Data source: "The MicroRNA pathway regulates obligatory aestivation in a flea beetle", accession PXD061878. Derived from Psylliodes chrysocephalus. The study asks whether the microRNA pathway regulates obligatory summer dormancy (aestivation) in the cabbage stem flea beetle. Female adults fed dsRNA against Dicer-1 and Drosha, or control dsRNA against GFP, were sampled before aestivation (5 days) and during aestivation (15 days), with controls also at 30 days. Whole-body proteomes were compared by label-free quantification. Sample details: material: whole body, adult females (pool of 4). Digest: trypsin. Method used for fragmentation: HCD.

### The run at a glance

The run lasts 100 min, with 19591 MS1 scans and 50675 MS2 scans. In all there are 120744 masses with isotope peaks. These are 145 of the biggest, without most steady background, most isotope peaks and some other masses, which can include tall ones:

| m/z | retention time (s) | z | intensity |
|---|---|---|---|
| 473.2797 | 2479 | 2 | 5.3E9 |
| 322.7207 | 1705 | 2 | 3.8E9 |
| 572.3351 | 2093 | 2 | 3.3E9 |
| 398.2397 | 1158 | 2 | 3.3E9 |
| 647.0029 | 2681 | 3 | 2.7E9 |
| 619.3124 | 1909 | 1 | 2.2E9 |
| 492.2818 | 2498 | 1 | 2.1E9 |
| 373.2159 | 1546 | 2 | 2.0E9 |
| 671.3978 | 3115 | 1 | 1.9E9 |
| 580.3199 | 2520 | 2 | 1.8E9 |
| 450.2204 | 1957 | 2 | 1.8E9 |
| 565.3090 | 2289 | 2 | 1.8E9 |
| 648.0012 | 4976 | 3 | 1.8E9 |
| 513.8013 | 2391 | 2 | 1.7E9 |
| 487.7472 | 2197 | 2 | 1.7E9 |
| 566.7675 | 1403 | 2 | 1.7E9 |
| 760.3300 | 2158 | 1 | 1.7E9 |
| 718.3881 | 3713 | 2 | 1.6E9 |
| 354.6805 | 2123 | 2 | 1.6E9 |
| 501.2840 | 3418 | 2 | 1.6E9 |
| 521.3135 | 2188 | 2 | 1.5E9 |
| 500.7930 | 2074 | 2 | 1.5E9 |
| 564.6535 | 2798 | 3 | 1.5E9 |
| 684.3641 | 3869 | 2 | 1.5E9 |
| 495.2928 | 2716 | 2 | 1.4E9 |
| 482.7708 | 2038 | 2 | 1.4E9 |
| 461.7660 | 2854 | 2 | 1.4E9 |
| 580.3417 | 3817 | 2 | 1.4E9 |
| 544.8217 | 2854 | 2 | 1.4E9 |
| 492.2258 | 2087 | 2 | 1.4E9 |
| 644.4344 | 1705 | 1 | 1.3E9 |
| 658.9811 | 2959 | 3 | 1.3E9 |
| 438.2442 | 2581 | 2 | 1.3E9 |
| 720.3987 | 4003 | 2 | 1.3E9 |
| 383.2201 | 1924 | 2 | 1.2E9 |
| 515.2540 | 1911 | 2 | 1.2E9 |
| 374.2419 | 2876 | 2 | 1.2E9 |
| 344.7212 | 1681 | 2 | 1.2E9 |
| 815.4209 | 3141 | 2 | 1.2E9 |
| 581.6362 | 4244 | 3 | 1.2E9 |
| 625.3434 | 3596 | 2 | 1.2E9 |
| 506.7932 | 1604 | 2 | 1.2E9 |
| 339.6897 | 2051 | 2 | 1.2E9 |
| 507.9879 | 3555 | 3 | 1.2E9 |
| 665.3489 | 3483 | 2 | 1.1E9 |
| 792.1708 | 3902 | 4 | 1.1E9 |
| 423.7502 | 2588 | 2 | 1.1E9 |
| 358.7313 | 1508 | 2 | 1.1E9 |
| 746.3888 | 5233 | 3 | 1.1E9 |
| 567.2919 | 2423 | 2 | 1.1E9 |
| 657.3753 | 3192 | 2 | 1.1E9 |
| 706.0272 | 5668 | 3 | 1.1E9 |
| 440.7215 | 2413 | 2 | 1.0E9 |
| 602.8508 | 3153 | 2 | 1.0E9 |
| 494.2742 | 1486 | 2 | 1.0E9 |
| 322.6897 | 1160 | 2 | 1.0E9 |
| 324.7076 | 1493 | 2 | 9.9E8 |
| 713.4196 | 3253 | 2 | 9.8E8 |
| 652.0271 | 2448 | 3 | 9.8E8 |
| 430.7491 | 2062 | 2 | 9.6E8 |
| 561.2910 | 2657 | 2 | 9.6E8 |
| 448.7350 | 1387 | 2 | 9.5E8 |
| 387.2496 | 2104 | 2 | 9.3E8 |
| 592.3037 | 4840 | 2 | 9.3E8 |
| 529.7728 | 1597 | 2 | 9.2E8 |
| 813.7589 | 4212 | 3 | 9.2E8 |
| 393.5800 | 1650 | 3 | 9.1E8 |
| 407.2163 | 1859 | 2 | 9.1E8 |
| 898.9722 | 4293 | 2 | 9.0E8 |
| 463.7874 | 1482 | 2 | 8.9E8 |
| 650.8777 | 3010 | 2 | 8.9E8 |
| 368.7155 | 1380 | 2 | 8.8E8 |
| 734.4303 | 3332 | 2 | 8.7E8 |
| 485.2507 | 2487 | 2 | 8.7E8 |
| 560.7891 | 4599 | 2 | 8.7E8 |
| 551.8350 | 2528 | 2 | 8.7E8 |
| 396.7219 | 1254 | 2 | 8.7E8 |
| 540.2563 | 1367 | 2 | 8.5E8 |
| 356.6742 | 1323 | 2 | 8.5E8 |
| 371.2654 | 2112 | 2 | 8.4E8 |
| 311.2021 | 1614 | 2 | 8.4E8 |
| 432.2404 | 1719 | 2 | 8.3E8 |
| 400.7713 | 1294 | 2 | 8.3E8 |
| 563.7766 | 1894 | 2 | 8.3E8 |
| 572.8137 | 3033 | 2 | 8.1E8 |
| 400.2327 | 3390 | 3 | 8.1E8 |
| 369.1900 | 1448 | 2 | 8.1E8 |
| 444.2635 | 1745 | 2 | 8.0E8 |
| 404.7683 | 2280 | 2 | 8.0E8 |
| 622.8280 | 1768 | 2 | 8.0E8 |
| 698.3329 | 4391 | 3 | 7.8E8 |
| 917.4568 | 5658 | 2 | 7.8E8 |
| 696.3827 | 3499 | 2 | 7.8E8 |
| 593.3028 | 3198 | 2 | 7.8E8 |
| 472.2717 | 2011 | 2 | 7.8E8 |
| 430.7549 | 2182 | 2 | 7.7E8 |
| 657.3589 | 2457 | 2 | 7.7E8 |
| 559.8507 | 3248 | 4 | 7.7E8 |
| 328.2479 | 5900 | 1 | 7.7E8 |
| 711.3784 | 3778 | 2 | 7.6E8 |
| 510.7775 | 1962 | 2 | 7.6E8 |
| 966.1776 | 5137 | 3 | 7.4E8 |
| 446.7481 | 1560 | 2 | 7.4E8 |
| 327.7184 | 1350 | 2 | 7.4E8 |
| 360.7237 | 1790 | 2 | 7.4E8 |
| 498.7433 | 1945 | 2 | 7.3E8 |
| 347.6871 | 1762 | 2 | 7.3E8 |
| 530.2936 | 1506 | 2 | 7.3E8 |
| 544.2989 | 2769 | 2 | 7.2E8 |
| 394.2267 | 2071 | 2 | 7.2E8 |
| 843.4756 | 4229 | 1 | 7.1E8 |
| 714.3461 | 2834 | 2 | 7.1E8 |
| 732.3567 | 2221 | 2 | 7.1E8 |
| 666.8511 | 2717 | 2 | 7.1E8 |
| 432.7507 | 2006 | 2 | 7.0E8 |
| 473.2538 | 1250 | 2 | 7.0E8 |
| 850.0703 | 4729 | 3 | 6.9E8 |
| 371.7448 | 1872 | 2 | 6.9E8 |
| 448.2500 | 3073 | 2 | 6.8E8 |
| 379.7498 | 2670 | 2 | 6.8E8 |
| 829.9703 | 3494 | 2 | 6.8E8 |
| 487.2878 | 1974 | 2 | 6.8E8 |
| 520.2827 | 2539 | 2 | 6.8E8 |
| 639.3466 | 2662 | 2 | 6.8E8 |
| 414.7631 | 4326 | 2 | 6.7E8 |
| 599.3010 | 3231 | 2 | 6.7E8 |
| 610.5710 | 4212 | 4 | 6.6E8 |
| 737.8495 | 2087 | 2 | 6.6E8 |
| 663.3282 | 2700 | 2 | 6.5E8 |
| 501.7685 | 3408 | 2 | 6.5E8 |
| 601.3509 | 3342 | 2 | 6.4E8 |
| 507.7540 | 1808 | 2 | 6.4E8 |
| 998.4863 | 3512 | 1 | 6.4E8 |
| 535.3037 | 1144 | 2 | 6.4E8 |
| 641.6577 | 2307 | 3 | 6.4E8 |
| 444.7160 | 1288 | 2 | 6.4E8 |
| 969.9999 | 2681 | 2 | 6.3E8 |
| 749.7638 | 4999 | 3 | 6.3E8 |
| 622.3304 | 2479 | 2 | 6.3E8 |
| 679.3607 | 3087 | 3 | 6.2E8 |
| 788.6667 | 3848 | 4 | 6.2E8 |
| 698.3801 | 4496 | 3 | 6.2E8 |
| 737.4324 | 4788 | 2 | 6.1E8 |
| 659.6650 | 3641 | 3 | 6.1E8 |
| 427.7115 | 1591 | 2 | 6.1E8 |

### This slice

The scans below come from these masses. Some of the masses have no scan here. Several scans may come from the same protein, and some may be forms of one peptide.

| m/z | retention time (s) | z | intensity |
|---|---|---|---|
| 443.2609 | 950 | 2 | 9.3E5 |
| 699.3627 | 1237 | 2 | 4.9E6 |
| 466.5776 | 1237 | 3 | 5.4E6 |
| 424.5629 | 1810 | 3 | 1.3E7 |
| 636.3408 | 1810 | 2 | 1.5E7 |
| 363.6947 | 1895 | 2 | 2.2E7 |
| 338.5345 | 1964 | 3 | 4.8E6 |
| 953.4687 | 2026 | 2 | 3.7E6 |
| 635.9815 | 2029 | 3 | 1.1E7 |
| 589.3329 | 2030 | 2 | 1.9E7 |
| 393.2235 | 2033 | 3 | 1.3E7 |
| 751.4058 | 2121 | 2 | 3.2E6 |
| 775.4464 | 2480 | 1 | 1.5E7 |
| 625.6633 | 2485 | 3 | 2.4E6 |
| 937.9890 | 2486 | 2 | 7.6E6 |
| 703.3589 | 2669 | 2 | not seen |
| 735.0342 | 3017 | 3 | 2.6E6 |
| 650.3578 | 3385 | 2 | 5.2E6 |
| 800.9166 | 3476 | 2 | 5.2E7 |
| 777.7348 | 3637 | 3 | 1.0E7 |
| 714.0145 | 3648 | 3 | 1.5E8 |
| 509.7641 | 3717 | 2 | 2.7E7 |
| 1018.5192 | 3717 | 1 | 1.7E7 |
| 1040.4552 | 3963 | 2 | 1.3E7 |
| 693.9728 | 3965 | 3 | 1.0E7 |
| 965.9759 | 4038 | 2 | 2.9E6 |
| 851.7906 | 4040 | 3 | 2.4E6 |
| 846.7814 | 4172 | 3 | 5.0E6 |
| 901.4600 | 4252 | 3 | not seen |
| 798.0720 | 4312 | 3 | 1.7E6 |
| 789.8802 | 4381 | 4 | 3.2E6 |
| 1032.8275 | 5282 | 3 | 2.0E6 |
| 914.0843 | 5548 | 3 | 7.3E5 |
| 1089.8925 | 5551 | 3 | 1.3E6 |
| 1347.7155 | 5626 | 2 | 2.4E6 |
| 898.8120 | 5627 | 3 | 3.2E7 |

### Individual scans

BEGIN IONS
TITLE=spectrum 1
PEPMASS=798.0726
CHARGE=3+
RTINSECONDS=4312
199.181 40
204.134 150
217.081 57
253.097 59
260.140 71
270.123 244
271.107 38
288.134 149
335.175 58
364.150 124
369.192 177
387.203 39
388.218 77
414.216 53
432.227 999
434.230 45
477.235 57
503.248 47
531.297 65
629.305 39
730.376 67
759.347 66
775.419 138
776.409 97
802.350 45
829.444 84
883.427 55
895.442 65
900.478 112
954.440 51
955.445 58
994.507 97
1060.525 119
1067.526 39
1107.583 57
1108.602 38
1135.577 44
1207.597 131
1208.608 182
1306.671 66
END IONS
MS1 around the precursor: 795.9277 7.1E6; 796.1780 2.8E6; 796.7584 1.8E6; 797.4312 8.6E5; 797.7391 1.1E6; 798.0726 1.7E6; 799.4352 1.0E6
Likeliest peptide: TDFIVDTVNAGSGTLAVNIDGPSK picked at isotope +1
Confidence: 85%
From: Filamin (PSYICH_LOCUS4462, A0A9P0GBA2)
Fragment assignments: b2 = 217.08, b3 = 364.15, y4 = 388.22, b4 = 477.24, y5 = 503.25, y7 = 730.38, y8 = 829.44, y9 = 900.48

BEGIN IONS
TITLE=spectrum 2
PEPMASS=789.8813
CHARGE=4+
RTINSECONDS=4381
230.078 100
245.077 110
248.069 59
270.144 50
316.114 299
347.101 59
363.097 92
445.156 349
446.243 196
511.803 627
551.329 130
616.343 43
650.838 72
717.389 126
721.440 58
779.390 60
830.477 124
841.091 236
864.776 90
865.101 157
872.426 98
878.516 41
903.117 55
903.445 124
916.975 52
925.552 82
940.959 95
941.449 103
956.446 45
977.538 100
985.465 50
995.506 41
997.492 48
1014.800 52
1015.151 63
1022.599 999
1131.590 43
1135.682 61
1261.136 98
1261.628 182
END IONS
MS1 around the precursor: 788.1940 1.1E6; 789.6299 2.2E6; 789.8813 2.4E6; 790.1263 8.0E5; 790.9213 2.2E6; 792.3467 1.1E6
Likeliest peptide: ISSC[Carbamidomethyl]DAPDTTLLHWAADGEHFLTATTAPR picked at isotope +2
Confidence: 99%
From: Eukaryotic translation initiation factor 2A (PSYICH_LOCUS9688, A0A9P0CVC7)
Fragment assignments: b3-H2O = 270.14, int(C[Carbamidomethyl]DA) = 347.10, int(SC[Carbamidomethyl]D) = 363.10, y6 = 616.34, y12++ = 650.84, y7 = 717.39, y15++ = 779.39, y8 = 830.48, y23+++ = 841.09, y24+++ = 864.78, y16++ = 872.43, y25+++ = 903.12, y25+++ M+1 = 903.45, y17++ = 940.96, b18++ = 956.45, y9 = 977.54, y27+++ = 985.47, y18++ = 997.49, y23++ = 1261.14, y23++ M+1 = 1261.63

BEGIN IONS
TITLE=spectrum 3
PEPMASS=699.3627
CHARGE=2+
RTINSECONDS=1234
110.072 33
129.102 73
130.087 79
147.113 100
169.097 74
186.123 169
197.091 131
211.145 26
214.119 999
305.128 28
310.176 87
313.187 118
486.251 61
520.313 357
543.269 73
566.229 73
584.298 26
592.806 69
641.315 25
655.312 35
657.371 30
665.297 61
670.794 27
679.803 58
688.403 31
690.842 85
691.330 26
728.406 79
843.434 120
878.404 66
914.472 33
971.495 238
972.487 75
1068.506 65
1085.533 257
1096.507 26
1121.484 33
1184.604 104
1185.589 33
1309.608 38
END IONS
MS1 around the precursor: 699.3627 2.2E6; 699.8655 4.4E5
Likeliest peptide: VNVNGADAHPLYK
Confidence: 99%
From: Glutathione peroxidase (PSYICH_LOCUS2376, A0A9P0CMV6)
Fragment assignments: imm(H) = 110.07, y1-H2O = 129.10, y1-NH3 = 130.09, y1 = 147.11, a2 = 186.12, b2-NH3 = 197.09, int(PL) = 211.15, b2 = 214.12, y2 = 310.18, b3 = 313.19, y9++ = 486.25, y4 = 520.31, y10++ = 543.27, y11-NH3++ = 584.30, y11++ = 592.81, y12-NH3++ = 641.32, y5 = 657.37, precursor-NH3++ = 690.84, y6 = 728.41, y7 = 843.43, b9 = 878.40, y8 = 914.47, y9 = 971.50, y10-NH3 = 1068.51, y10 = 1085.53, y11 = 1184.60

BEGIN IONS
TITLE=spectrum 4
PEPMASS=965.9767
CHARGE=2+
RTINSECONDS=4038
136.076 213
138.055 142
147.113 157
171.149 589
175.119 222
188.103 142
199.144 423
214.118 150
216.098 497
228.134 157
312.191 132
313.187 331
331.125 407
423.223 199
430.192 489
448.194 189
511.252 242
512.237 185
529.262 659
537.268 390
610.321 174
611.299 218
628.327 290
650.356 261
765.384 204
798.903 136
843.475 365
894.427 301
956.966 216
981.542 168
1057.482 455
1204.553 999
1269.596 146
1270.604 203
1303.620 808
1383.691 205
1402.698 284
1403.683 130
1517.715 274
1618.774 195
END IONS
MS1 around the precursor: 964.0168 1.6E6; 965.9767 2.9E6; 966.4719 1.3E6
Likeliest peptide: VVNTDVVFYEDLNFEK
Confidence: 99%
From: Eukaryotic translation initiation factor 2A (PSYICH_LOCUS9688, A0A9P0CVC7)
Fragment assignments: imm(Y) = 136.08, y1 = 147.11, a2 = 171.15, int(NT-CO) = 188.10, b2 = 199.14, int(VN) = 214.12, int(NT) = 216.10, int(LN) = 228.13, b3 = 313.19, int(NTD) = 331.13, y3 = 423.22, int(VNTD) = 430.19, b5-H2O = 511.25, b5-NH3 = 512.24, b5 = 529.26, y4 = 537.27, b6-H2O = 610.32, b6-NH3 = 611.30, b6 = 628.33, y5 = 650.36, y6 = 765.38, y7 = 894.43, precursor-H2O++ = 956.97, y8 = 1057.48, y9 = 1204.55, y10 = 1303.62, y11 = 1402.70, y12 = 1517.72, y13 = 1618.77

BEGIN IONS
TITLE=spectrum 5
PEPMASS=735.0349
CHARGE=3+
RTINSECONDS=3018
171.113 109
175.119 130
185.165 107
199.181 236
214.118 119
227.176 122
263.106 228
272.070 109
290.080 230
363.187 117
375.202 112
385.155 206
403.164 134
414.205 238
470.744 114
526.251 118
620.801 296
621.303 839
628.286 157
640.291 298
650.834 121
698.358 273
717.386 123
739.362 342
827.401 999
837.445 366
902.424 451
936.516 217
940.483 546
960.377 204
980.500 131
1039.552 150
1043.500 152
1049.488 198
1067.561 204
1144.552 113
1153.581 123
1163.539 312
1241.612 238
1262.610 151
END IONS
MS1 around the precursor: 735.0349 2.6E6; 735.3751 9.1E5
Likeliest peptide: RLENGQEIVNFYVNYSEK picked at isotope +1
Confidence: 99%
From: N-alpha-acetyltransferase 15, NatA auxiliary subunit (PSYICH_LOCUS7140, A0A9P0CUE7)
Fragment assignments: int(VN) = 214.12, y3 = 363.19, b7++ = 414.21, b8++ = 470.74, y4 = 526.25, y5 = 640.29, b11++ = 650.83, b6 = 698.36, y6 = 739.36, b7 = 827.40, y7 = 902.42, b8 = 940.48, b9 = 1039.55, y8 = 1049.49, b10 = 1153.58, y9 = 1163.54, y10 = 1262.61

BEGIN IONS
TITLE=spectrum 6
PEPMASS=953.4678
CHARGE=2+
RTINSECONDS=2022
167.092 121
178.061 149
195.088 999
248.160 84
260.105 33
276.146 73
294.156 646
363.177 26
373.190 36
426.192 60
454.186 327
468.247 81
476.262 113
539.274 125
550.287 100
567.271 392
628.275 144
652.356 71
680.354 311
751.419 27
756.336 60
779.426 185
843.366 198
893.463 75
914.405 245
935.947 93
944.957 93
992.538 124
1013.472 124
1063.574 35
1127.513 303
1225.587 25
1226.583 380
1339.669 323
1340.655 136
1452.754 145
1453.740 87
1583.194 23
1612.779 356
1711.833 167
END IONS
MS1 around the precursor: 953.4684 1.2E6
Likeliest peptide: GHVC[Carbamidomethyl]IIVNVASQC[Carbamidomethyl]GYTK
Confidence: 99%
From: Glutathione peroxidase (PSYICH_LOCUS2376, A0A9P0CMV6)
Fragment assignments: a2 = 167.09, b2 = 195.09, y2 = 248.16, int(VC[Carbamidomethyl]) = 260.11, b3-H2O = 276.15, b3 = 294.16, int(VC[Carbamidomethyl]I) = 373.19, a4 = 426.19, b4 = 454.19, y4 = 468.25, a5 = 539.27, b5 = 567.27, y5 = 628.28, a6 = 652.36, b6 = 680.35, y6 = 756.34, b7 = 779.43, y7 = 843.37, b8 = 893.46, y8 = 914.41, precursor-NH3++ = 944.96, b9 = 992.54, y9 = 1013.47, b10 = 1063.57, y10 = 1127.51, y11 = 1226.58, y12 = 1339.67, y13 = 1452.75, y14 = 1612.78

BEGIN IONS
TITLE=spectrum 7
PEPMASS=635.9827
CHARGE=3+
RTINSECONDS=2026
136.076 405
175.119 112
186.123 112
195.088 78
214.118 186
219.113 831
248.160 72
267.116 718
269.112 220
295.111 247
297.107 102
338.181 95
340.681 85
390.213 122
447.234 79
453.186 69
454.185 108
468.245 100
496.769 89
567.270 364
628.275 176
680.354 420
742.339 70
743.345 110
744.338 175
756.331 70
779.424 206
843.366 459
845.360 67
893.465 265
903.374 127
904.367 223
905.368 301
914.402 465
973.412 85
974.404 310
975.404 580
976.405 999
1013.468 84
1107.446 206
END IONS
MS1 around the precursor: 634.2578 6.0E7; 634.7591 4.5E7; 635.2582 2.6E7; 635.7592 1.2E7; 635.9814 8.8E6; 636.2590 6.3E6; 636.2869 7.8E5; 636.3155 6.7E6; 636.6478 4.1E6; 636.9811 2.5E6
Same neutral mass as scan 6, in a different charge state and at about the same time. Recurring here: scan 6's b8, y2, y4, y5, y6, y7, y8 and y9.
Likeliest peptide: GHVC[Carbamidomethyl]IIVNVASQC[Carbamidomethyl]GYTK
Confidence: 99%
From: Glutathione peroxidase (PSYICH_LOCUS2376, A0A9P0CMV6)
Fragment assignments: imm(Y) = 136.08, b2 = 195.09, y2 = 248.16, b6++ = 340.68, b7++ = 390.21, b8++ = 447.23, b4 = 454.19, y4 = 468.25, b9++ = 496.77, b5 = 567.27, y5 = 628.28, b6 = 680.35, y6 = 756.33, b7 = 779.42, y7 = 843.37, b8 = 893.47, y8 = 914.40, y9 = 1013.47

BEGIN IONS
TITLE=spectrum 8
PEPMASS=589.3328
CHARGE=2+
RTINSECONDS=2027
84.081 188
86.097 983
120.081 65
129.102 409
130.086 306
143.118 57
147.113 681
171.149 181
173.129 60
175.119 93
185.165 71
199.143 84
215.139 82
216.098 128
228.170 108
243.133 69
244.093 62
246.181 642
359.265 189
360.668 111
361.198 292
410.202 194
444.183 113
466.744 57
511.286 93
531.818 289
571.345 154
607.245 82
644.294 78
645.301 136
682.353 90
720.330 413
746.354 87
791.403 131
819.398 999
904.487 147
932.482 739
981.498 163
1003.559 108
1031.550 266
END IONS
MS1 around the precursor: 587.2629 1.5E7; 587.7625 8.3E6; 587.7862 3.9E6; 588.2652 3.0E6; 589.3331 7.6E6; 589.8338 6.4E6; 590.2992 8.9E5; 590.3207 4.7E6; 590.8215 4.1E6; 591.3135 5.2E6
Likeliest peptide: DRGDYLVIVK
Confidence: 99%
From: Filamin (PSYICH_LOCUS4462, A0A9P0GBA2)
Fragment assignments: imm(K-NH3) = 84.08, imm(L/I) = 86.10, y1-H2O = 129.10, y1-NH3 = 130.09, y1 = 147.11, y2-H2O = 228.17, y2 = 246.18, y3 = 359.27, b6++ = 360.67, b7++ = 410.20, b4 = 444.18, b8++ = 466.74, y9++ = 531.82, b5 = 607.25, b6 = 720.33, a7 = 791.40, b7 = 819.40, a8 = 904.49, b8 = 932.48, a9 = 1003.56, b9 = 1031.55

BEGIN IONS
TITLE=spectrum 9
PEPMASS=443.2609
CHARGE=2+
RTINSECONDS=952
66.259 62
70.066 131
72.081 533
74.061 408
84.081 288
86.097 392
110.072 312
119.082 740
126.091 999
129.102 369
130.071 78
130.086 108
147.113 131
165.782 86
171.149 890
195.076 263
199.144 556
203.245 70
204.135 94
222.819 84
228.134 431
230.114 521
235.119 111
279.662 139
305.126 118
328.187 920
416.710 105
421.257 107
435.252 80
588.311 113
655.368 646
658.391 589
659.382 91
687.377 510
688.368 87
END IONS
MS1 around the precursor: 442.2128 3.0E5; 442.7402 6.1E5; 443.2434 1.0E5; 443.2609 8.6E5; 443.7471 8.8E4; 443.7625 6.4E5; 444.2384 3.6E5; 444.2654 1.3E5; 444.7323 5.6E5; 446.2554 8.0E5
Likeliest peptide: unassigned

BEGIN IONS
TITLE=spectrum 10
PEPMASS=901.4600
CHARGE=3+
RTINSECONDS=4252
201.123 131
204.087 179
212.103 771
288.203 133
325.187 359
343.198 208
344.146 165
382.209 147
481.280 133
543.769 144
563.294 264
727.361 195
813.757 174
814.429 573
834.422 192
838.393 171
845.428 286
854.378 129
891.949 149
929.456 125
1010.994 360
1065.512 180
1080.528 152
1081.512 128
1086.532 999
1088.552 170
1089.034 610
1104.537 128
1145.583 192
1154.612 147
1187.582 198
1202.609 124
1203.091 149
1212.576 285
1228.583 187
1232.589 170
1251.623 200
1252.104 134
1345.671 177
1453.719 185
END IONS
Likeliest peptide: LSPNIGVYFILC[Carbamidomethyl]HTPGSPGQPSFGR picked at isotope +1
Confidence: 80%
Alternative assignments: LSPN[Deamidated]IGVYFILC[Carbamidomethyl]HTPGSPGQPSFGR (5%)
Either deamidation, or the instrument picked a heavier isotope.
From: Eukaryotic translation initiation factor 2A (PSYICH_LOCUS9688, A0A9P0CVC7)
Fragment assignments, assuming the first: b2 = 201.12, int(PNI) = 325.19, int(PNIG) = 382.21, int(PNIGV) = 481.28, y11++ = 543.77, y5 = 563.29, y23+++ = 834.42, y8 = 845.43, y17++ = 929.46, y18++ = 1010.99, y20-NH3++ = 1080.53, y11 = 1086.53, y20++ = 1089.03, y21++ = 1145.58, y12 = 1187.58, y22++ = 1202.61

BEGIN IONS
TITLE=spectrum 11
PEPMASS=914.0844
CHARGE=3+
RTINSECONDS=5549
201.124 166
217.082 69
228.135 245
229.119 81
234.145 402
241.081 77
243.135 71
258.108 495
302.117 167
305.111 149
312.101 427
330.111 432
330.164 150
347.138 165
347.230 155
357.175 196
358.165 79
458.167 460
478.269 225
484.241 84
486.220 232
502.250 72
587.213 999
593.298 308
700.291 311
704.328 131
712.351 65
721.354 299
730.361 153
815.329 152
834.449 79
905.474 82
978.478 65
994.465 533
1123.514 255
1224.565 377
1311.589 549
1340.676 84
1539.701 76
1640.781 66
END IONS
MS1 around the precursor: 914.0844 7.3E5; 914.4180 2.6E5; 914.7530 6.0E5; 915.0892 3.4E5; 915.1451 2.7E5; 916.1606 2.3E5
Likeliest peptide: C[Pyro-carbamidomethyl]SVQELDITATDLSTEC[Carbamidomethyl]LQDMLSK
Confidence: 70%
From: F-box domain-containing protein (PSYICH_LOCUS166, A0A9P0CIM0), if the peptide is right
Fragment assignments: int(LS) = 201.12, int(TD) = 217.08, int(VQ) = 228.14, int(LD) = 229.12, y2 = 234.15, int(EL) = 243.14, int(QE) = 258.11, a3 = 302.12, b3-H2O = 312.10, b3 = 330.11, int(DIT) = 330.16, y3 = 347.23, int(VQE) = 357.18, b4 = 458.17, y4 = 478.27, int(QELD) = 486.22, b5 = 587.21, y5 = 593.30, b6 = 700.29, y6-NH3 = 704.33, y6 = 721.35, b7 = 815.33, y7 = 834.45, y8 = 994.47, y9 = 1123.51, y10 = 1224.57, y11 = 1311.59, y13 = 1539.70

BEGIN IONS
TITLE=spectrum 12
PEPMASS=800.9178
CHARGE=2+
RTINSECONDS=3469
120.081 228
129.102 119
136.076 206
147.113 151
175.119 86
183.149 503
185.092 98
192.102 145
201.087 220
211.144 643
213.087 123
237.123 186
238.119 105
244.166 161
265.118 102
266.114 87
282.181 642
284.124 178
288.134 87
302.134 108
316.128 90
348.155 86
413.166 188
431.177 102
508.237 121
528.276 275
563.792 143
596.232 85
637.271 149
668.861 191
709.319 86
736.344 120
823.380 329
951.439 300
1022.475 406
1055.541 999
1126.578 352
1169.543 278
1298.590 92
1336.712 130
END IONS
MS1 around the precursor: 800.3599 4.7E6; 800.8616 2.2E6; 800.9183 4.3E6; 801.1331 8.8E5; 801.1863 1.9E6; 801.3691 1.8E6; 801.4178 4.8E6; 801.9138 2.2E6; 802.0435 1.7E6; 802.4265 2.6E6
Likeliest peptide: YTPLAPGDYYISIK
Confidence: 90%
From: Filamin (PSYICH_LOCUS4462, A0A9P0GBA2)
Fragment assignments: y1-H2O = 129.10, imm(Y) = 136.08, y1 = 147.11, a2 = 237.12, b2 = 265.12, int(PLA) = 282.18, y9++ = 528.28, y10++ = 563.79, int(PGDYY) = 596.23, y12++ = 668.86, int(PGDYYI) = 709.32, y9 = 1055.54, y10 = 1126.58, y12 = 1336.71

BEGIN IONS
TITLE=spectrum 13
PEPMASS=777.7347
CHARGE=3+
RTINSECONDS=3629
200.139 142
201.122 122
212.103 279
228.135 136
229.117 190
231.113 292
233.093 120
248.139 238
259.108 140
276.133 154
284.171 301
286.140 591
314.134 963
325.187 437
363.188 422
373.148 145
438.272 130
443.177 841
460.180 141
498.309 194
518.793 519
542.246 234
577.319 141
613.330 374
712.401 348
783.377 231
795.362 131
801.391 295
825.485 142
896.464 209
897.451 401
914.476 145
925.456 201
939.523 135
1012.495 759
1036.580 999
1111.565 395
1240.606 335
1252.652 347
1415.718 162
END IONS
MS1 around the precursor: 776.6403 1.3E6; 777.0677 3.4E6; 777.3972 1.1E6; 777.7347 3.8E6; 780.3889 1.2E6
Likeliest peptide: none found

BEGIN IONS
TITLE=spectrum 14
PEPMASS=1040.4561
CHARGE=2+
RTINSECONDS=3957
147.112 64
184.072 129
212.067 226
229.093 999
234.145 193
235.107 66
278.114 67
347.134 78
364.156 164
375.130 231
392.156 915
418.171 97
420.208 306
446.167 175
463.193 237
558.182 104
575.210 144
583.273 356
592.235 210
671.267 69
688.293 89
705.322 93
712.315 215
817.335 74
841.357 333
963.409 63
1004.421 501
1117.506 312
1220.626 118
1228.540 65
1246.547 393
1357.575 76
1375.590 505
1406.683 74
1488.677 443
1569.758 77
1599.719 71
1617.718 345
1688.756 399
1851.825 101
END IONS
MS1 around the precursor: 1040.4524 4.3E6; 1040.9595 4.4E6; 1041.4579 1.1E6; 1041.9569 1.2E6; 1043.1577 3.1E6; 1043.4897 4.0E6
Likeliest peptide: NNYAELEELYEEYGESK
Confidence: 99%
From: Glutathione peroxidase (PSYICH_LOCUS2376, A0A9P0CMV6)
Fragment assignments: y1 = 147.11, b2-NH3 = 212.07, b2 = 229.09, y2 = 234.15, int(YA) = 235.11, int(NY) = 278.11, b3-NH3 = 375.13, b3 = 392.16, y4 = 420.21, b4-NH3 = 446.17, b4 = 463.19, b5-NH3 = 575.21, y5 = 583.27, b5 = 592.24, y11++ = 688.29, b6 = 705.32, y6 = 712.32, b7-NH3 = 817.34, y7 = 841.36, b8 = 963.41, y8 = 1004.42, y9 = 1117.51, y10-H2O = 1228.54, y10 = 1246.55, y11-H2O = 1357.58, y11 = 1375.59, y12 = 1488.68, y13-H2O = 1599.72, y13 = 1617.72, y14 = 1688.76, y15 = 1851.83

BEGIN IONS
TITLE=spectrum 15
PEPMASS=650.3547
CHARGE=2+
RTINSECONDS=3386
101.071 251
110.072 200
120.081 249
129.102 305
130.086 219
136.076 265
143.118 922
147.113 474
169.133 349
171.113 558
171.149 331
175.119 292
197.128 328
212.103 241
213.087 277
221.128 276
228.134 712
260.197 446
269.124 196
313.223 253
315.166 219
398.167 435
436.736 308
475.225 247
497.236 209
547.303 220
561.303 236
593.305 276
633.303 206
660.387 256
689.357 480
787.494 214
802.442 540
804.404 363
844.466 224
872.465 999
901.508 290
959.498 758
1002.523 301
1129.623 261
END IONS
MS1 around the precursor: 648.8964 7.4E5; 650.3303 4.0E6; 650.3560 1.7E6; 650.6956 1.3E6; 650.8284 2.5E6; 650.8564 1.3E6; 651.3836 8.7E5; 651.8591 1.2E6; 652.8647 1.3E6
Likeliest peptide: GLGLSPDIIVC[Carbamidomethyl]R
Confidence: 90%
From: CTP synthase (PSYICH_LOCUS13932, A0A9P0D6P0)
Fragment assignments: a2 = 143.12, b2 = 171.11, y1 = 175.12, b3 = 228.13, y7++ = 436.74, y4 = 547.30, y5 = 660.39, y7 = 872.47, y8 = 959.50

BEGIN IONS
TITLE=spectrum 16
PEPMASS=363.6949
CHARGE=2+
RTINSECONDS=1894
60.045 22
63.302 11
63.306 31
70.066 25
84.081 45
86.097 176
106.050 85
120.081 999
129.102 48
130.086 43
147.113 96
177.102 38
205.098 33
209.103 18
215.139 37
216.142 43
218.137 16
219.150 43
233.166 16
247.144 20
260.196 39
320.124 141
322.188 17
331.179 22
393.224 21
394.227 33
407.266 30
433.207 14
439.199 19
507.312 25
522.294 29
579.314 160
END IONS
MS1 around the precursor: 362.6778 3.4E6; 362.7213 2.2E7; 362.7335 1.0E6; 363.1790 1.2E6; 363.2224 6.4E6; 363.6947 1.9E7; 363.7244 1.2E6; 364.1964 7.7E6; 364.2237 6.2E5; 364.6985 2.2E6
Likeliest peptide: no reliable match

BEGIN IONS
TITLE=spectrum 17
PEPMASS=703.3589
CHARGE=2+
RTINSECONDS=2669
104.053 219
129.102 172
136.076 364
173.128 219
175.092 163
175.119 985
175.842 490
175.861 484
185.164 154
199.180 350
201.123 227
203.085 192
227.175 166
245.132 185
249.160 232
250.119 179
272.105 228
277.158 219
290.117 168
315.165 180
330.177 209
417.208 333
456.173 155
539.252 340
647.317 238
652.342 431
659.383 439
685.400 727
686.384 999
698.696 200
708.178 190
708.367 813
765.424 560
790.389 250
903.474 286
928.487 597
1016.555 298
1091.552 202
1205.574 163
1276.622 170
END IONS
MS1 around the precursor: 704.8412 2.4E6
Likeliest peptide: ISNYYLLSNYR
Confidence: 99%
From: F-box domain-containing protein (PSYICH_LOCUS166, A0A9P0CIM0)
Fragment assignments: imm(Y) = 136.08, a2 = 173.13, y1 = 175.12, b2 = 201.12, b3 = 315.17, y4 = 539.25, y5 = 652.34, y6 = 765.42, y7 = 928.49, y8 = 1091.55

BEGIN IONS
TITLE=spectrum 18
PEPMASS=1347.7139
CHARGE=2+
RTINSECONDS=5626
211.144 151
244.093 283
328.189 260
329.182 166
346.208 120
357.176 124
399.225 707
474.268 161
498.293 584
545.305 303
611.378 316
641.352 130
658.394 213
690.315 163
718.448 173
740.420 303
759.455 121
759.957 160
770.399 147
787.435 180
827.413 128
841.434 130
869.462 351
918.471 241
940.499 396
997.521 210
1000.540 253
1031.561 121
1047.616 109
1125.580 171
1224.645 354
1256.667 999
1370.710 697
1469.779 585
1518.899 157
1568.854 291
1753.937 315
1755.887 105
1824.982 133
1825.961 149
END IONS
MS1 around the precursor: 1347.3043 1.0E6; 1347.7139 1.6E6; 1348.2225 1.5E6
Likeliest peptide: DLVAVLEEAGQVVNPQLMELAQQAK picked at isotope +1
Confidence: 99%
From: RNA helicase (PSYICH_LOCUS13647, A0A9P0D328)
Fragment assignments: b3 = 328.19, y3-NH3 = 329.18, y3 = 346.21, b4 = 399.23, y4 = 474.27, b5 = 498.29, y5 = 545.31, b6 = 611.38, y6 = 658.39, b7 = 740.42, y7-NH3 = 770.40, y7 = 787.44, b8 = 869.46, y8 = 918.47, b9 = 940.50, b10 = 997.52, y9 = 1031.56, b11 = 1125.58, b12 = 1224.65, y11 = 1256.67, y12 = 1370.71, y13 = 1469.78, y14 = 1568.85, y16 = 1753.94, y17 = 1824.98

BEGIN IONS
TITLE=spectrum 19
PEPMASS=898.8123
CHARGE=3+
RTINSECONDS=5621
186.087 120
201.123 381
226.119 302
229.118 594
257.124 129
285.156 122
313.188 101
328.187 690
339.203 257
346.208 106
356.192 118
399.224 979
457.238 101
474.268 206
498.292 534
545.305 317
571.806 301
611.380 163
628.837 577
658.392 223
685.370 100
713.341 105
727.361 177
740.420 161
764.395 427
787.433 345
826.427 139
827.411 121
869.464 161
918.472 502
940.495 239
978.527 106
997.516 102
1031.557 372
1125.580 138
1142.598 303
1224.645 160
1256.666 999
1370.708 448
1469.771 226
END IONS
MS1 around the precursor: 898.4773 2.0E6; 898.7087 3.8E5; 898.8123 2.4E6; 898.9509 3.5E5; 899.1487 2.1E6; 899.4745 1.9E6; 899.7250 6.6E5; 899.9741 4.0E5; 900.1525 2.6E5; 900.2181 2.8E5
Likeliest peptide: DLVAVLEEAGQVVNPQLMELAQQAK picked at isotope +1
Confidence: 99%
From: RNA helicase (PSYICH_LOCUS13647, A0A9P0D328)
Fragment assignments: int(GQ) = 186.09, a2 = 201.12, int(PQ) = 226.12, b2 = 229.12, int(QQ) = 257.12, int(GQV) = 285.16, int(VVN) = 313.19, b3 = 328.19, int(PQL) = 339.20, y3 = 346.21, int(AGQV) = 356.19, b4 = 399.22, y4-NH3 = 457.24, y4 = 474.27, b5 = 498.29, y5 = 545.31, b6 = 611.38, y11++ = 628.84, y6 = 658.39, b7 = 740.42, y7 = 787.43, b8 = 869.46, y8 = 918.47, b9 = 940.50, b10 = 997.52, y9 = 1031.56, b11 = 1125.58, y10-NH3 = 1142.60, b12 = 1224.65, y11 = 1256.67, y12 = 1370.71, y13 = 1469.77

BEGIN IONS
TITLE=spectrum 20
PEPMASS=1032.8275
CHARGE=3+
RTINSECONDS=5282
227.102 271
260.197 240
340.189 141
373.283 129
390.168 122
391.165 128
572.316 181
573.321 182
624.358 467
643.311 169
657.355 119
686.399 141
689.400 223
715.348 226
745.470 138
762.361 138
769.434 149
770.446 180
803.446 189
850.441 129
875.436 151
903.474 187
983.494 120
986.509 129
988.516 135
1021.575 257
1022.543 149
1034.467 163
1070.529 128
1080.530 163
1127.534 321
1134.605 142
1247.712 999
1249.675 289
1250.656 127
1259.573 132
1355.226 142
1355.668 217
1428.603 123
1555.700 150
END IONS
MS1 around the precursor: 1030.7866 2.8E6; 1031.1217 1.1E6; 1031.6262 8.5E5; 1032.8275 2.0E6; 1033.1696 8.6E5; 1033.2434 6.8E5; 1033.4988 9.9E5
Likeliest peptide: GDNIPHPNFC[Carbamidomethyl]FEEGSFPEYIMQILLK picked at isotope +1
Confidence: 60%
From: RNA helicase (PSYICH_LOCUS13647, A0A9P0D328), if the peptide is right
Fragment assignments: y2 = 260.20, y3 = 373.28, int(PEY) = 390.17, y10++ = 624.36, y6 = 745.47, y10 = 1247.71, b12 = 1428.60

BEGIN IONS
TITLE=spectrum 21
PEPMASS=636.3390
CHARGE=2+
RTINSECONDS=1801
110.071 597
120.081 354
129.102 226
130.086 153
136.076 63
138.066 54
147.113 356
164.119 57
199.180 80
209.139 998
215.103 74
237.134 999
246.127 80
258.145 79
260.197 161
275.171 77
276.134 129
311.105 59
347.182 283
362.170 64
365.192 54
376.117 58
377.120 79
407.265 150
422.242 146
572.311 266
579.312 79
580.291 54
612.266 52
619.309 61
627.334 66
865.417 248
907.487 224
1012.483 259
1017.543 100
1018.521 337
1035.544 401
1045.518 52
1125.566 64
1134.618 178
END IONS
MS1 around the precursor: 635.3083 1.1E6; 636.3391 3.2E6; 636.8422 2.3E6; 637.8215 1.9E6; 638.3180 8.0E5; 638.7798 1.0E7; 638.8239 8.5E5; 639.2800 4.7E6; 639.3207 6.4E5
Likeliest peptide: HVQGGTLGDFIK
Confidence: 99%
From: Glutathione peroxidase (PSYICH_LOCUS2376, A0A9P0CMV6)
Fragment assignments: imm(H) = 110.07, imm(F) = 120.08, y1-H2O = 129.10, y1-NH3 = 130.09, y1 = 147.11, a2 = 209.14, b2 = 237.13, y2 = 260.20, b3 = 365.19, y3 = 407.27, y5 = 579.31, precursor-H2O++ = 627.33, b9 = 865.42, y9 = 907.49, b10 = 1012.48, y10-H2O = 1017.54, y10-NH3 = 1018.52, y10 = 1035.54, b11 = 1125.57, y11 = 1134.62

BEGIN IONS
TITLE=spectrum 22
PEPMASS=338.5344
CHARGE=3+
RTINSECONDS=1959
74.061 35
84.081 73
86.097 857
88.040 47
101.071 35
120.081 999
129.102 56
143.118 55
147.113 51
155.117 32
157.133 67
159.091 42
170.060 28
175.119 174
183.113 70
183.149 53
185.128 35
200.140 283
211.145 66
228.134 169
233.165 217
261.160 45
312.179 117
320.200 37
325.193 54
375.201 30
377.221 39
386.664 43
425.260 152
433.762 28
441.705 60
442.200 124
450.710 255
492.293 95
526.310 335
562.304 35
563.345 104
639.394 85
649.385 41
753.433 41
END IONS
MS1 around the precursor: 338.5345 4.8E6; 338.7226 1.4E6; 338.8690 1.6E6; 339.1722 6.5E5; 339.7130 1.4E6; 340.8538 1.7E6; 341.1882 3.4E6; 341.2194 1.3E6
Likeliest peptide: FLNITLHR
Confidence: 99%
From: CTP synthase (PSYICH_LOCUS13932, A0A9P0D6P0)
Fragment assignments: imm(T) = 74.06, imm(L/I) = 86.10, imm(F) = 120.08, y1 = 175.12, int(LN-CO) = 200.14, int(LN) = 228.13, a2 = 233.17, b2 = 261.16, y2 = 312.18, y5++ = 320.20, b3 = 375.20, y6++ = 377.22, y3 = 425.26, y7++ = 433.76, y4 = 526.31, y5 = 639.39, y6 = 753.43

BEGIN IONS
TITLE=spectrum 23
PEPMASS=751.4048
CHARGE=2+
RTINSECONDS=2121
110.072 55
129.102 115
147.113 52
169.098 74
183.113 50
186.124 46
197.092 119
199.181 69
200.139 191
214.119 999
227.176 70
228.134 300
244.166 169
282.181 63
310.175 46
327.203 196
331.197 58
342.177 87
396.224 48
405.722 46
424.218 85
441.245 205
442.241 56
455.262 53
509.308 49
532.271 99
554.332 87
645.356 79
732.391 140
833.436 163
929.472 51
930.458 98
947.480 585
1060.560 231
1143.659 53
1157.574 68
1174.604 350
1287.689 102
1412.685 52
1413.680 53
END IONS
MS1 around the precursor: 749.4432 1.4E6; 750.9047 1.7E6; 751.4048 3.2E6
Likeliest peptide: VNININTSLNSSPK picked at isotope +1
Confidence: 99%
From: ENTH domain-containing protein (PSYICH_LOCUS4101, A0A9P0CNY9)
Fragment assignments: y1-H2O = 129.10, y1 = 147.11, a2 = 186.12, b2-NH3 = 197.09, int(NI-CO) = 200.14, b2 = 214.12, int(NI) = 228.13, y2 = 244.17, b3-NH3 = 310.18, b3 = 327.20, y3 = 331.20, int(NIN) = 342.18, b4-NH3 = 424.22, b4 = 441.25, int(NINI) = 455.26, y5 = 532.27, b5 = 554.33, y6 = 645.36, y7 = 732.39, y8 = 833.44, y9-H2O = 929.47, y9-NH3 = 930.46, y9 = 947.48, y10 = 1060.56, y11-NH3 = 1157.57, y11 = 1174.60, y12 = 1287.69

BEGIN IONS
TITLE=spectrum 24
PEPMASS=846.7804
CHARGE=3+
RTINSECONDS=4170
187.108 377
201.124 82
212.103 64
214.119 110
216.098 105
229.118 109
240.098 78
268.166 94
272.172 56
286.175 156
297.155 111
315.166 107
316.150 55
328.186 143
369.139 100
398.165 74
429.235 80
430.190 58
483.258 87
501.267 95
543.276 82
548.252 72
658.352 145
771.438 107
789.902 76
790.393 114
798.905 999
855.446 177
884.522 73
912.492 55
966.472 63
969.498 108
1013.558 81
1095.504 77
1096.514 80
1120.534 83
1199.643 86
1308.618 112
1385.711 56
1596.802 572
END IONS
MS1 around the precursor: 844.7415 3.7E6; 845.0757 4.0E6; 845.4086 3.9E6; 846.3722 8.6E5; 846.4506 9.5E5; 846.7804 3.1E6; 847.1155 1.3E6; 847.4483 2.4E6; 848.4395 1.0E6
Likeliest peptide: SVVNTVDLIPNGEWEILSHSTVK picked at isotope +1
Confidence: 99%
From: Neurotransmitter-gated ion-channel ligand-binding domain-containing protein (PSYICH_LOCUS189, A0A9P0CB00)
Fragment assignments: b2 = 187.11, int(TV) = 201.12, int(PN) = 212.10, int(VN) = 214.12, int(NT) = 216.10, int(DL) = 229.12, b3-H2O = 268.17, b3 = 286.18, int(VNT-H2O) = 297.16, int(VNT) = 315.17, int(TVD) = 316.15, int(VDL) = 328.19, int(PNGE) = 398.17, int(TVDL) = 429.24, b5-H2O = 483.26, b5 = 501.27, y6 = 658.35, y7 = 771.44, y14-H2O++ = 789.90, y14-NH3++ = 790.39, y14++ = 798.91, y15++ = 855.45, y8 = 884.52, y17++ = 969.50, y9 = 1013.56, y10 = 1199.64, y12 = 1385.71, y14 = 1596.80

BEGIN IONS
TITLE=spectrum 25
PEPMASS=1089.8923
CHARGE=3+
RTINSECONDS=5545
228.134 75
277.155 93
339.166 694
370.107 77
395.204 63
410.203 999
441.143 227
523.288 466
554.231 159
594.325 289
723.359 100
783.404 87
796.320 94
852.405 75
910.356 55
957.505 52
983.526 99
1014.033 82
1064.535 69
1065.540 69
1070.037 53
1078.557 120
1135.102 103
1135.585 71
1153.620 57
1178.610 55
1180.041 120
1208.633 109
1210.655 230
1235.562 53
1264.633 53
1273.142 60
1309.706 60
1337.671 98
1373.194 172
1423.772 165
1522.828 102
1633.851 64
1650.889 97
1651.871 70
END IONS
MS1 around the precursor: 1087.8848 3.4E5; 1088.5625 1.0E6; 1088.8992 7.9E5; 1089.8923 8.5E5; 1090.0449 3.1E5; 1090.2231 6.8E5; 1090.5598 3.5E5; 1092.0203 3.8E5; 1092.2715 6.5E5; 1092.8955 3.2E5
Likeliest peptide: [Gln->pyro-Glu]-QVQALAEEFLENYVQVNVGGLSLSANHNIK
Confidence: 99%
From: RNA helicase (PSYICH_LOCUS13647, A0A9P0D328)
Fragment assignments: int(VQ) = 228.13, b3 = 339.17, b4 = 410.20, b5 = 523.29, b6 = 594.33, b7 = 723.36, y7 = 783.40, b8 = 852.41, y9 = 983.53, y19++ = 1014.03, y20-NH3++ = 1070.04, y20++ = 1078.56, y21++ = 1135.10, y11 = 1153.62, y22++ = 1208.63, y12 = 1210.66, y23-NH3++ = 1264.63, y23++ = 1273.14, y13 = 1309.71, y24++ = 1337.67, y25++ = 1373.19, y14 = 1423.77, y15 = 1522.83, y16-NH3 = 1633.85, y16 = 1650.89

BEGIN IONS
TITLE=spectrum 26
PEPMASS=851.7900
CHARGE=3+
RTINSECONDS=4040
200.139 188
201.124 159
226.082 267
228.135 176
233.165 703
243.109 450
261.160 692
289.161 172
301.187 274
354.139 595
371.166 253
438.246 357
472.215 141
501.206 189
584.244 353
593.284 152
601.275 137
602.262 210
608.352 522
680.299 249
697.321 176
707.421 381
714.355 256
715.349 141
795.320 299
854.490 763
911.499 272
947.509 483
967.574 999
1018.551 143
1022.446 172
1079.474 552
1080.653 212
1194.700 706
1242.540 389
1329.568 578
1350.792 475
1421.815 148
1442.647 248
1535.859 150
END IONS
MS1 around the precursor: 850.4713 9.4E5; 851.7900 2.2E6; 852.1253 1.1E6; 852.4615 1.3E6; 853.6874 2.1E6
Likeliest peptide: QNQFTISAQNAGVNILFVGIHGPK
Confidence: 99%
From: Filamin (PSYICH_LOCUS4462, A0A9P0GBA2)
Fragment assignments: int(NI-CO) = 200.14, int(IS) = 201.12, b2-NH3 = 226.08, int(NI) = 228.14, int(LF-CO) = 233.17, b2 = 243.11, int(LF) = 261.16, y3 = 301.19, b3-NH3 = 354.14, b3 = 371.17, y4 = 438.25, b4-NH3 = 501.21, b5-H2O = 601.28, b5-NH3 = 602.26, y6 = 608.35, y7 = 707.42, b6-H2O = 714.36, b6-NH3 = 715.35, y8 = 854.49, y18++ = 911.50, y9 = 967.57, y10 = 1080.65, y11 = 1194.70, y13 = 1350.79, y14 = 1421.82, y15 = 1535.86

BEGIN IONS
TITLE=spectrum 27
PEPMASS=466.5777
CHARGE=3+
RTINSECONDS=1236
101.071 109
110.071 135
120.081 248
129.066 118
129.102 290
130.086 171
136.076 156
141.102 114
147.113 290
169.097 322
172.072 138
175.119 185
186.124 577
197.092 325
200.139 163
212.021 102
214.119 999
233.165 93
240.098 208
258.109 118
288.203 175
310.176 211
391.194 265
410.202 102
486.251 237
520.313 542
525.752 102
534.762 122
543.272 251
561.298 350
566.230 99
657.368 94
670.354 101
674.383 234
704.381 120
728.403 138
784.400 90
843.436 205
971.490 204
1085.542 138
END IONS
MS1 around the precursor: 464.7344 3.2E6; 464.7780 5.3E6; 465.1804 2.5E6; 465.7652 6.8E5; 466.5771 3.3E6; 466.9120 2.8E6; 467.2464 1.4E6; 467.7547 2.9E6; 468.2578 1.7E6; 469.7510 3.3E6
The same neutral mass as scan 3, at another charge and at about the same time. Recurring here: that scan's y4, y5, y6, y7, y9, y9++, y10 and y10++.
Likeliest peptide: VNVNGADAHPLYK
Confidence: 99%
From: Glutathione peroxidase (PSYICH_LOCUS2376, A0A9P0CMV6)
Fragment assignments: int(GA-CO) = 101.07, imm(H) = 110.07, int(GA) = 129.07, y1-H2O = 129.10, y1-NH3 = 130.09, imm(Y) = 136.08, y1 = 147.11, int(NG) = 172.07, a2 = 186.12, b2-NH3 = 197.09, b2 = 214.12, int(ADA) = 258.11, y2 = 310.18, b4-NH3 = 410.20, y9++ = 486.25, y4 = 520.31, y10-NH3++ = 534.76, y10++ = 543.27, y5 = 657.37, y6 = 728.40, y7 = 843.44, y9 = 971.49, y10 = 1085.54

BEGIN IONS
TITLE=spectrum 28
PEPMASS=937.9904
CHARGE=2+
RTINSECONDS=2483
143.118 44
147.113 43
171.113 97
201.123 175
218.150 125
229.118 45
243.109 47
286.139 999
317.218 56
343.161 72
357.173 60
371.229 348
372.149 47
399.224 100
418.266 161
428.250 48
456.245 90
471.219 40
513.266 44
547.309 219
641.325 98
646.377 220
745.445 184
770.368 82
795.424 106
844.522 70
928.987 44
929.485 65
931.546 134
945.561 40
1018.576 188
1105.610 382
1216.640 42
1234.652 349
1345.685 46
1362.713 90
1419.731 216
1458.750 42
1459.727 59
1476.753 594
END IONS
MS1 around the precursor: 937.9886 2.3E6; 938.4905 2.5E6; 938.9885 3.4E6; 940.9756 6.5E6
Likeliest peptide: VADIGGQESSSVVVETVAK
Confidence: 99%
From: Filamin (PSYICH_LOCUS4462, A0A9P0GBA2)
Fragment assignments: a2 = 143.12, y1 = 147.11, b2 = 171.11, y2-NH3 = 201.12, y2 = 218.15, int(DI) = 229.12, int(GGQ) = 243.11, b3 = 286.14, y3 = 317.22, int(DIGG) = 343.16, a4 = 371.23, int(GGQE) = 372.15, b4 = 399.22, y4 = 418.27, a5 = 428.25, b5 = 456.25, b6 = 513.27, y5 = 547.31, b7 = 641.33, y6 = 646.38, y7 = 745.45, b8 = 770.37, y16++ = 795.42, precursor-H2O++ = 928.99, precursor-H2O++ M+1 = 929.49, y9 = 931.55, y10 = 1018.58, y11 = 1105.61, y12-H2O = 1216.64, y12 = 1234.65, y13-NH3 = 1345.69, y13 = 1362.71, y14 = 1419.73, y15-H2O = 1458.75, y15-NH3 = 1459.73, y15 = 1476.75

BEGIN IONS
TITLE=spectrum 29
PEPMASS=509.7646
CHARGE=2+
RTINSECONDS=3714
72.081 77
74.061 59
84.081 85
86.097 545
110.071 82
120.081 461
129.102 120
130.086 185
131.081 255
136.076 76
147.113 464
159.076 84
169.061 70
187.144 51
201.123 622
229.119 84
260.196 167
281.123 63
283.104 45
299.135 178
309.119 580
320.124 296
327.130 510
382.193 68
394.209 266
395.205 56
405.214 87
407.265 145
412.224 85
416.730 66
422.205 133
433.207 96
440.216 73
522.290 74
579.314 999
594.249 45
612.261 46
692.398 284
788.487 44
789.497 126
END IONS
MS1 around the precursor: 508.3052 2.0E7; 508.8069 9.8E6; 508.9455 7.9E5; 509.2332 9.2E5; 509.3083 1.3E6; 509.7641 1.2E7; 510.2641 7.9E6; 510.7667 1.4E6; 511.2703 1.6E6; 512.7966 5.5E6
Relative to scan 21, the neutral mass is about 253.15 Da lighter. Shared peaks include that scan's y1, y2, y3 and y5. Moved by the same mass: that scan's b9 to 612.26 (b7 here).
Likeliest peptide: [Gln->pyro-Glu]-QGGTLGDFIK
Confidence: 99%
From: Glutathione peroxidase (PSYICH_LOCUS2376, A0A9P0CMV6)
Fragment assignments: imm(T) = 74.06, imm(K-NH3) = 84.08, imm(L/I) = 86.10, imm(F) = 120.08, y1-H2O = 129.10, y1-NH3 = 130.09, int(GT-CO) = 131.08, y1 = 147.11, int(GT) = 159.08, b2 = 169.06, y2 = 260.20, a4 = 299.14, b4-H2O = 309.12, int(GDF) = 320.12, b4 = 327.13, y3 = 407.27, y8-H2O++ = 416.73, b5-H2O = 422.21, int(LGDF) = 433.21, b5 = 440.22, y4 = 522.29, y5 = 579.31, b7-H2O = 594.25, b7 = 612.26, y6 = 692.40

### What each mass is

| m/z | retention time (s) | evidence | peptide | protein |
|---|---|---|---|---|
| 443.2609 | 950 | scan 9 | unlabelled | - |
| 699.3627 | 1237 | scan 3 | VNVNGADAHPLYK | Glutathione peroxidase (A0A9P0CMV6) |
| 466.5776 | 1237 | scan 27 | VNVNGADAHPLYK | Glutathione peroxidase (A0A9P0CMV6) |
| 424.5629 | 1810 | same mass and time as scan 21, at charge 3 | HVQGGTLGDFIK | Glutathione peroxidase (A0A9P0CMV6) |
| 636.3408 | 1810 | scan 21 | HVQGGTLGDFIK | Glutathione peroxidase (A0A9P0CMV6) |
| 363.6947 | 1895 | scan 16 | unlabelled | - |
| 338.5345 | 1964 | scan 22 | FLNITLHR | CTP synthase (A0A9P0D6P0) |
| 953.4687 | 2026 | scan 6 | GHVC[Carbamidomethyl]IIVNVASQC[Carbamidomethyl]GYTK | Glutathione peroxidase (A0A9P0CMV6) |
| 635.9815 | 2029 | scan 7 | GHVC[Carbamidomethyl]IIVNVASQC[Carbamidomethyl]GYTK | Glutathione peroxidase (A0A9P0CMV6) |
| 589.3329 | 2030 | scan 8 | DRGDYLVIVK | Filamin (A0A9P0GBA2) |
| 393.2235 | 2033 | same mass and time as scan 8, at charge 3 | DRGDYLVIVK | Filamin (A0A9P0GBA2) |
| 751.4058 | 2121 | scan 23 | VNININTSLNSSPK picked at isotope +1 | ENTH domain-containing protein (A0A9P0CNY9) |
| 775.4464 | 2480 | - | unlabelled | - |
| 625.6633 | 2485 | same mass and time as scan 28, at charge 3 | VADIGGQESSSVVVETVAK | Filamin (A0A9P0GBA2) |
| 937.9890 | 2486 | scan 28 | VADIGGQESSSVVVETVAK | Filamin (A0A9P0GBA2) |
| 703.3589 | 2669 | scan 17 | ISNYYLLSNYR | F-box domain-containing protein (A0A9P0CIM0) |
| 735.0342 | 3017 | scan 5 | RLENGQEIVNFYVNYSEK picked at isotope +1 | N-alpha-acetyltransferase 15, NatA auxiliary subunit (A0A9P0CUE7) |
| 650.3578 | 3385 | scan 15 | GLGLSPDIIVC[Carbamidomethyl]R | CTP synthase (A0A9P0D6P0) |
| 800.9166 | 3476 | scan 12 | YTPLAPGDYYISIK | Filamin (A0A9P0GBA2) |
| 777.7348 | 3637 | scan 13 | unlabelled | - |
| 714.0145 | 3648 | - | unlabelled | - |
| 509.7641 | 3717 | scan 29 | [Gln->pyro-Glu]-QGGTLGDFIK | Glutathione peroxidase (A0A9P0CMV6) |
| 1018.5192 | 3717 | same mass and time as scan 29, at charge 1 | [Gln->pyro-Glu]-QGGTLGDFIK | Glutathione peroxidase (A0A9P0CMV6) |
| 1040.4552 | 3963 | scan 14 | NNYAELEELYEEYGESK | Glutathione peroxidase (A0A9P0CMV6) |
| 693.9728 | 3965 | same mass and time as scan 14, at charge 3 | NNYAELEELYEEYGESK | Glutathione peroxidase (A0A9P0CMV6) |
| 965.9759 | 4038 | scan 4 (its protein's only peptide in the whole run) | VVNTDVVFYEDLNFEK | Eukaryotic translation initiation factor 2A (A0A9P0CVC7) (rests on one peptide) |
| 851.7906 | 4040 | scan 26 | QNQFTISAQNAGVNILFVGIHGPK | Filamin (A0A9P0GBA2) |
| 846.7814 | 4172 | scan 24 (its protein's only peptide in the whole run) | SVVNTVDLIPNGEWEILSHSTVK picked at isotope +1 | Neurotransmitter-gated ion-channel ligand-binding domain-containing protein (A0A9P0CB00) (rests on one peptide) |
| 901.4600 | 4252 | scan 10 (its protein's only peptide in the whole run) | LSPNIGVYFILC[Carbamidomethyl]HTPGSPGQPSFGR picked at isotope +1 (uncertain) | Eukaryotic translation initiation factor 2A (A0A9P0CVC7) (rests on one peptide) |
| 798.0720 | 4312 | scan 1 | TDFIVDTVNAGSGTLAVNIDGPSK picked at isotope +1 | Filamin (A0A9P0GBA2) |
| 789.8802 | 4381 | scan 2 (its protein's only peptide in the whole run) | ISSC[Carbamidomethyl]DAPDTTLLHWAADGEHFLTATTAPR picked at isotope +2 | Eukaryotic translation initiation factor 2A (A0A9P0CVC7) (rests on one peptide) |
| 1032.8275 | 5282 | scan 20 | GDNIPHPNFC[Carbamidomethyl]FEEGSFPEYIMQILLK picked at isotope +1 (uncertain) | RNA helicase (A0A9P0D328), if the peptide is right |
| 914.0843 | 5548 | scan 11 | C[Pyro-carbamidomethyl]SVQELDITATDLSTEC[Carbamidomethyl]LQDMLSK (uncertain) | F-box domain-containing protein (A0A9P0CIM0), if the peptide is right |
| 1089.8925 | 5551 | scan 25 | [Gln->pyro-Glu]-QVQALAEEFLENYVQVNVGGLSLSANHNIK | RNA helicase (A0A9P0D328) |
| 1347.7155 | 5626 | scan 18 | DLVAVLEEAGQVVNPQLMELAQQAK picked at isotope +1 | RNA helicase (A0A9P0D328) |
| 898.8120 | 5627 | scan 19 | DLVAVLEEAGQVVNPQLMELAQQAK picked at isotope +1 | RNA helicase (A0A9P0D328) |

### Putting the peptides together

- Scans 1, 8, 12, 26 and 28: 5 peptides of Filamin (PSYICH_LOCUS4462, A0A9P0GBA2). These scans cover residues 705-728, 744-757, 778-796, 833-856 and 880-889 of its 904 residues.
- Scans 2, 4 and 10: 3 peptides of Eukaryotic translation initiation factor 2A (PSYICH_LOCUS9688, A0A9P0CVC7). These scans cover residues 142-157, 172-196 and 348-376 of its 567 residues.
- Scans 3, 6, 7, 14, 21, 27 and 29: 5 peptides of Glutathione peroxidase (PSYICH_LOCUS2376, A0A9P0CMV6). These scans cover residues 79-112, 152-164 and 168-179 of its 216 residues.
- Scans 15 and 22: 2 peptides of CTP synthase (PSYICH_LOCUS13932, A0A9P0D6P0). These scans cover residues 77-84 and 206-217 of its 611 residues.
- Scans 18, 19 and 25: 2 peptides of RNA helicase (PSYICH_LOCUS13647, A0A9P0D328). These scans cover residues 330-359 and 500-524 of its 728 residues. Scan 20 may belong here too.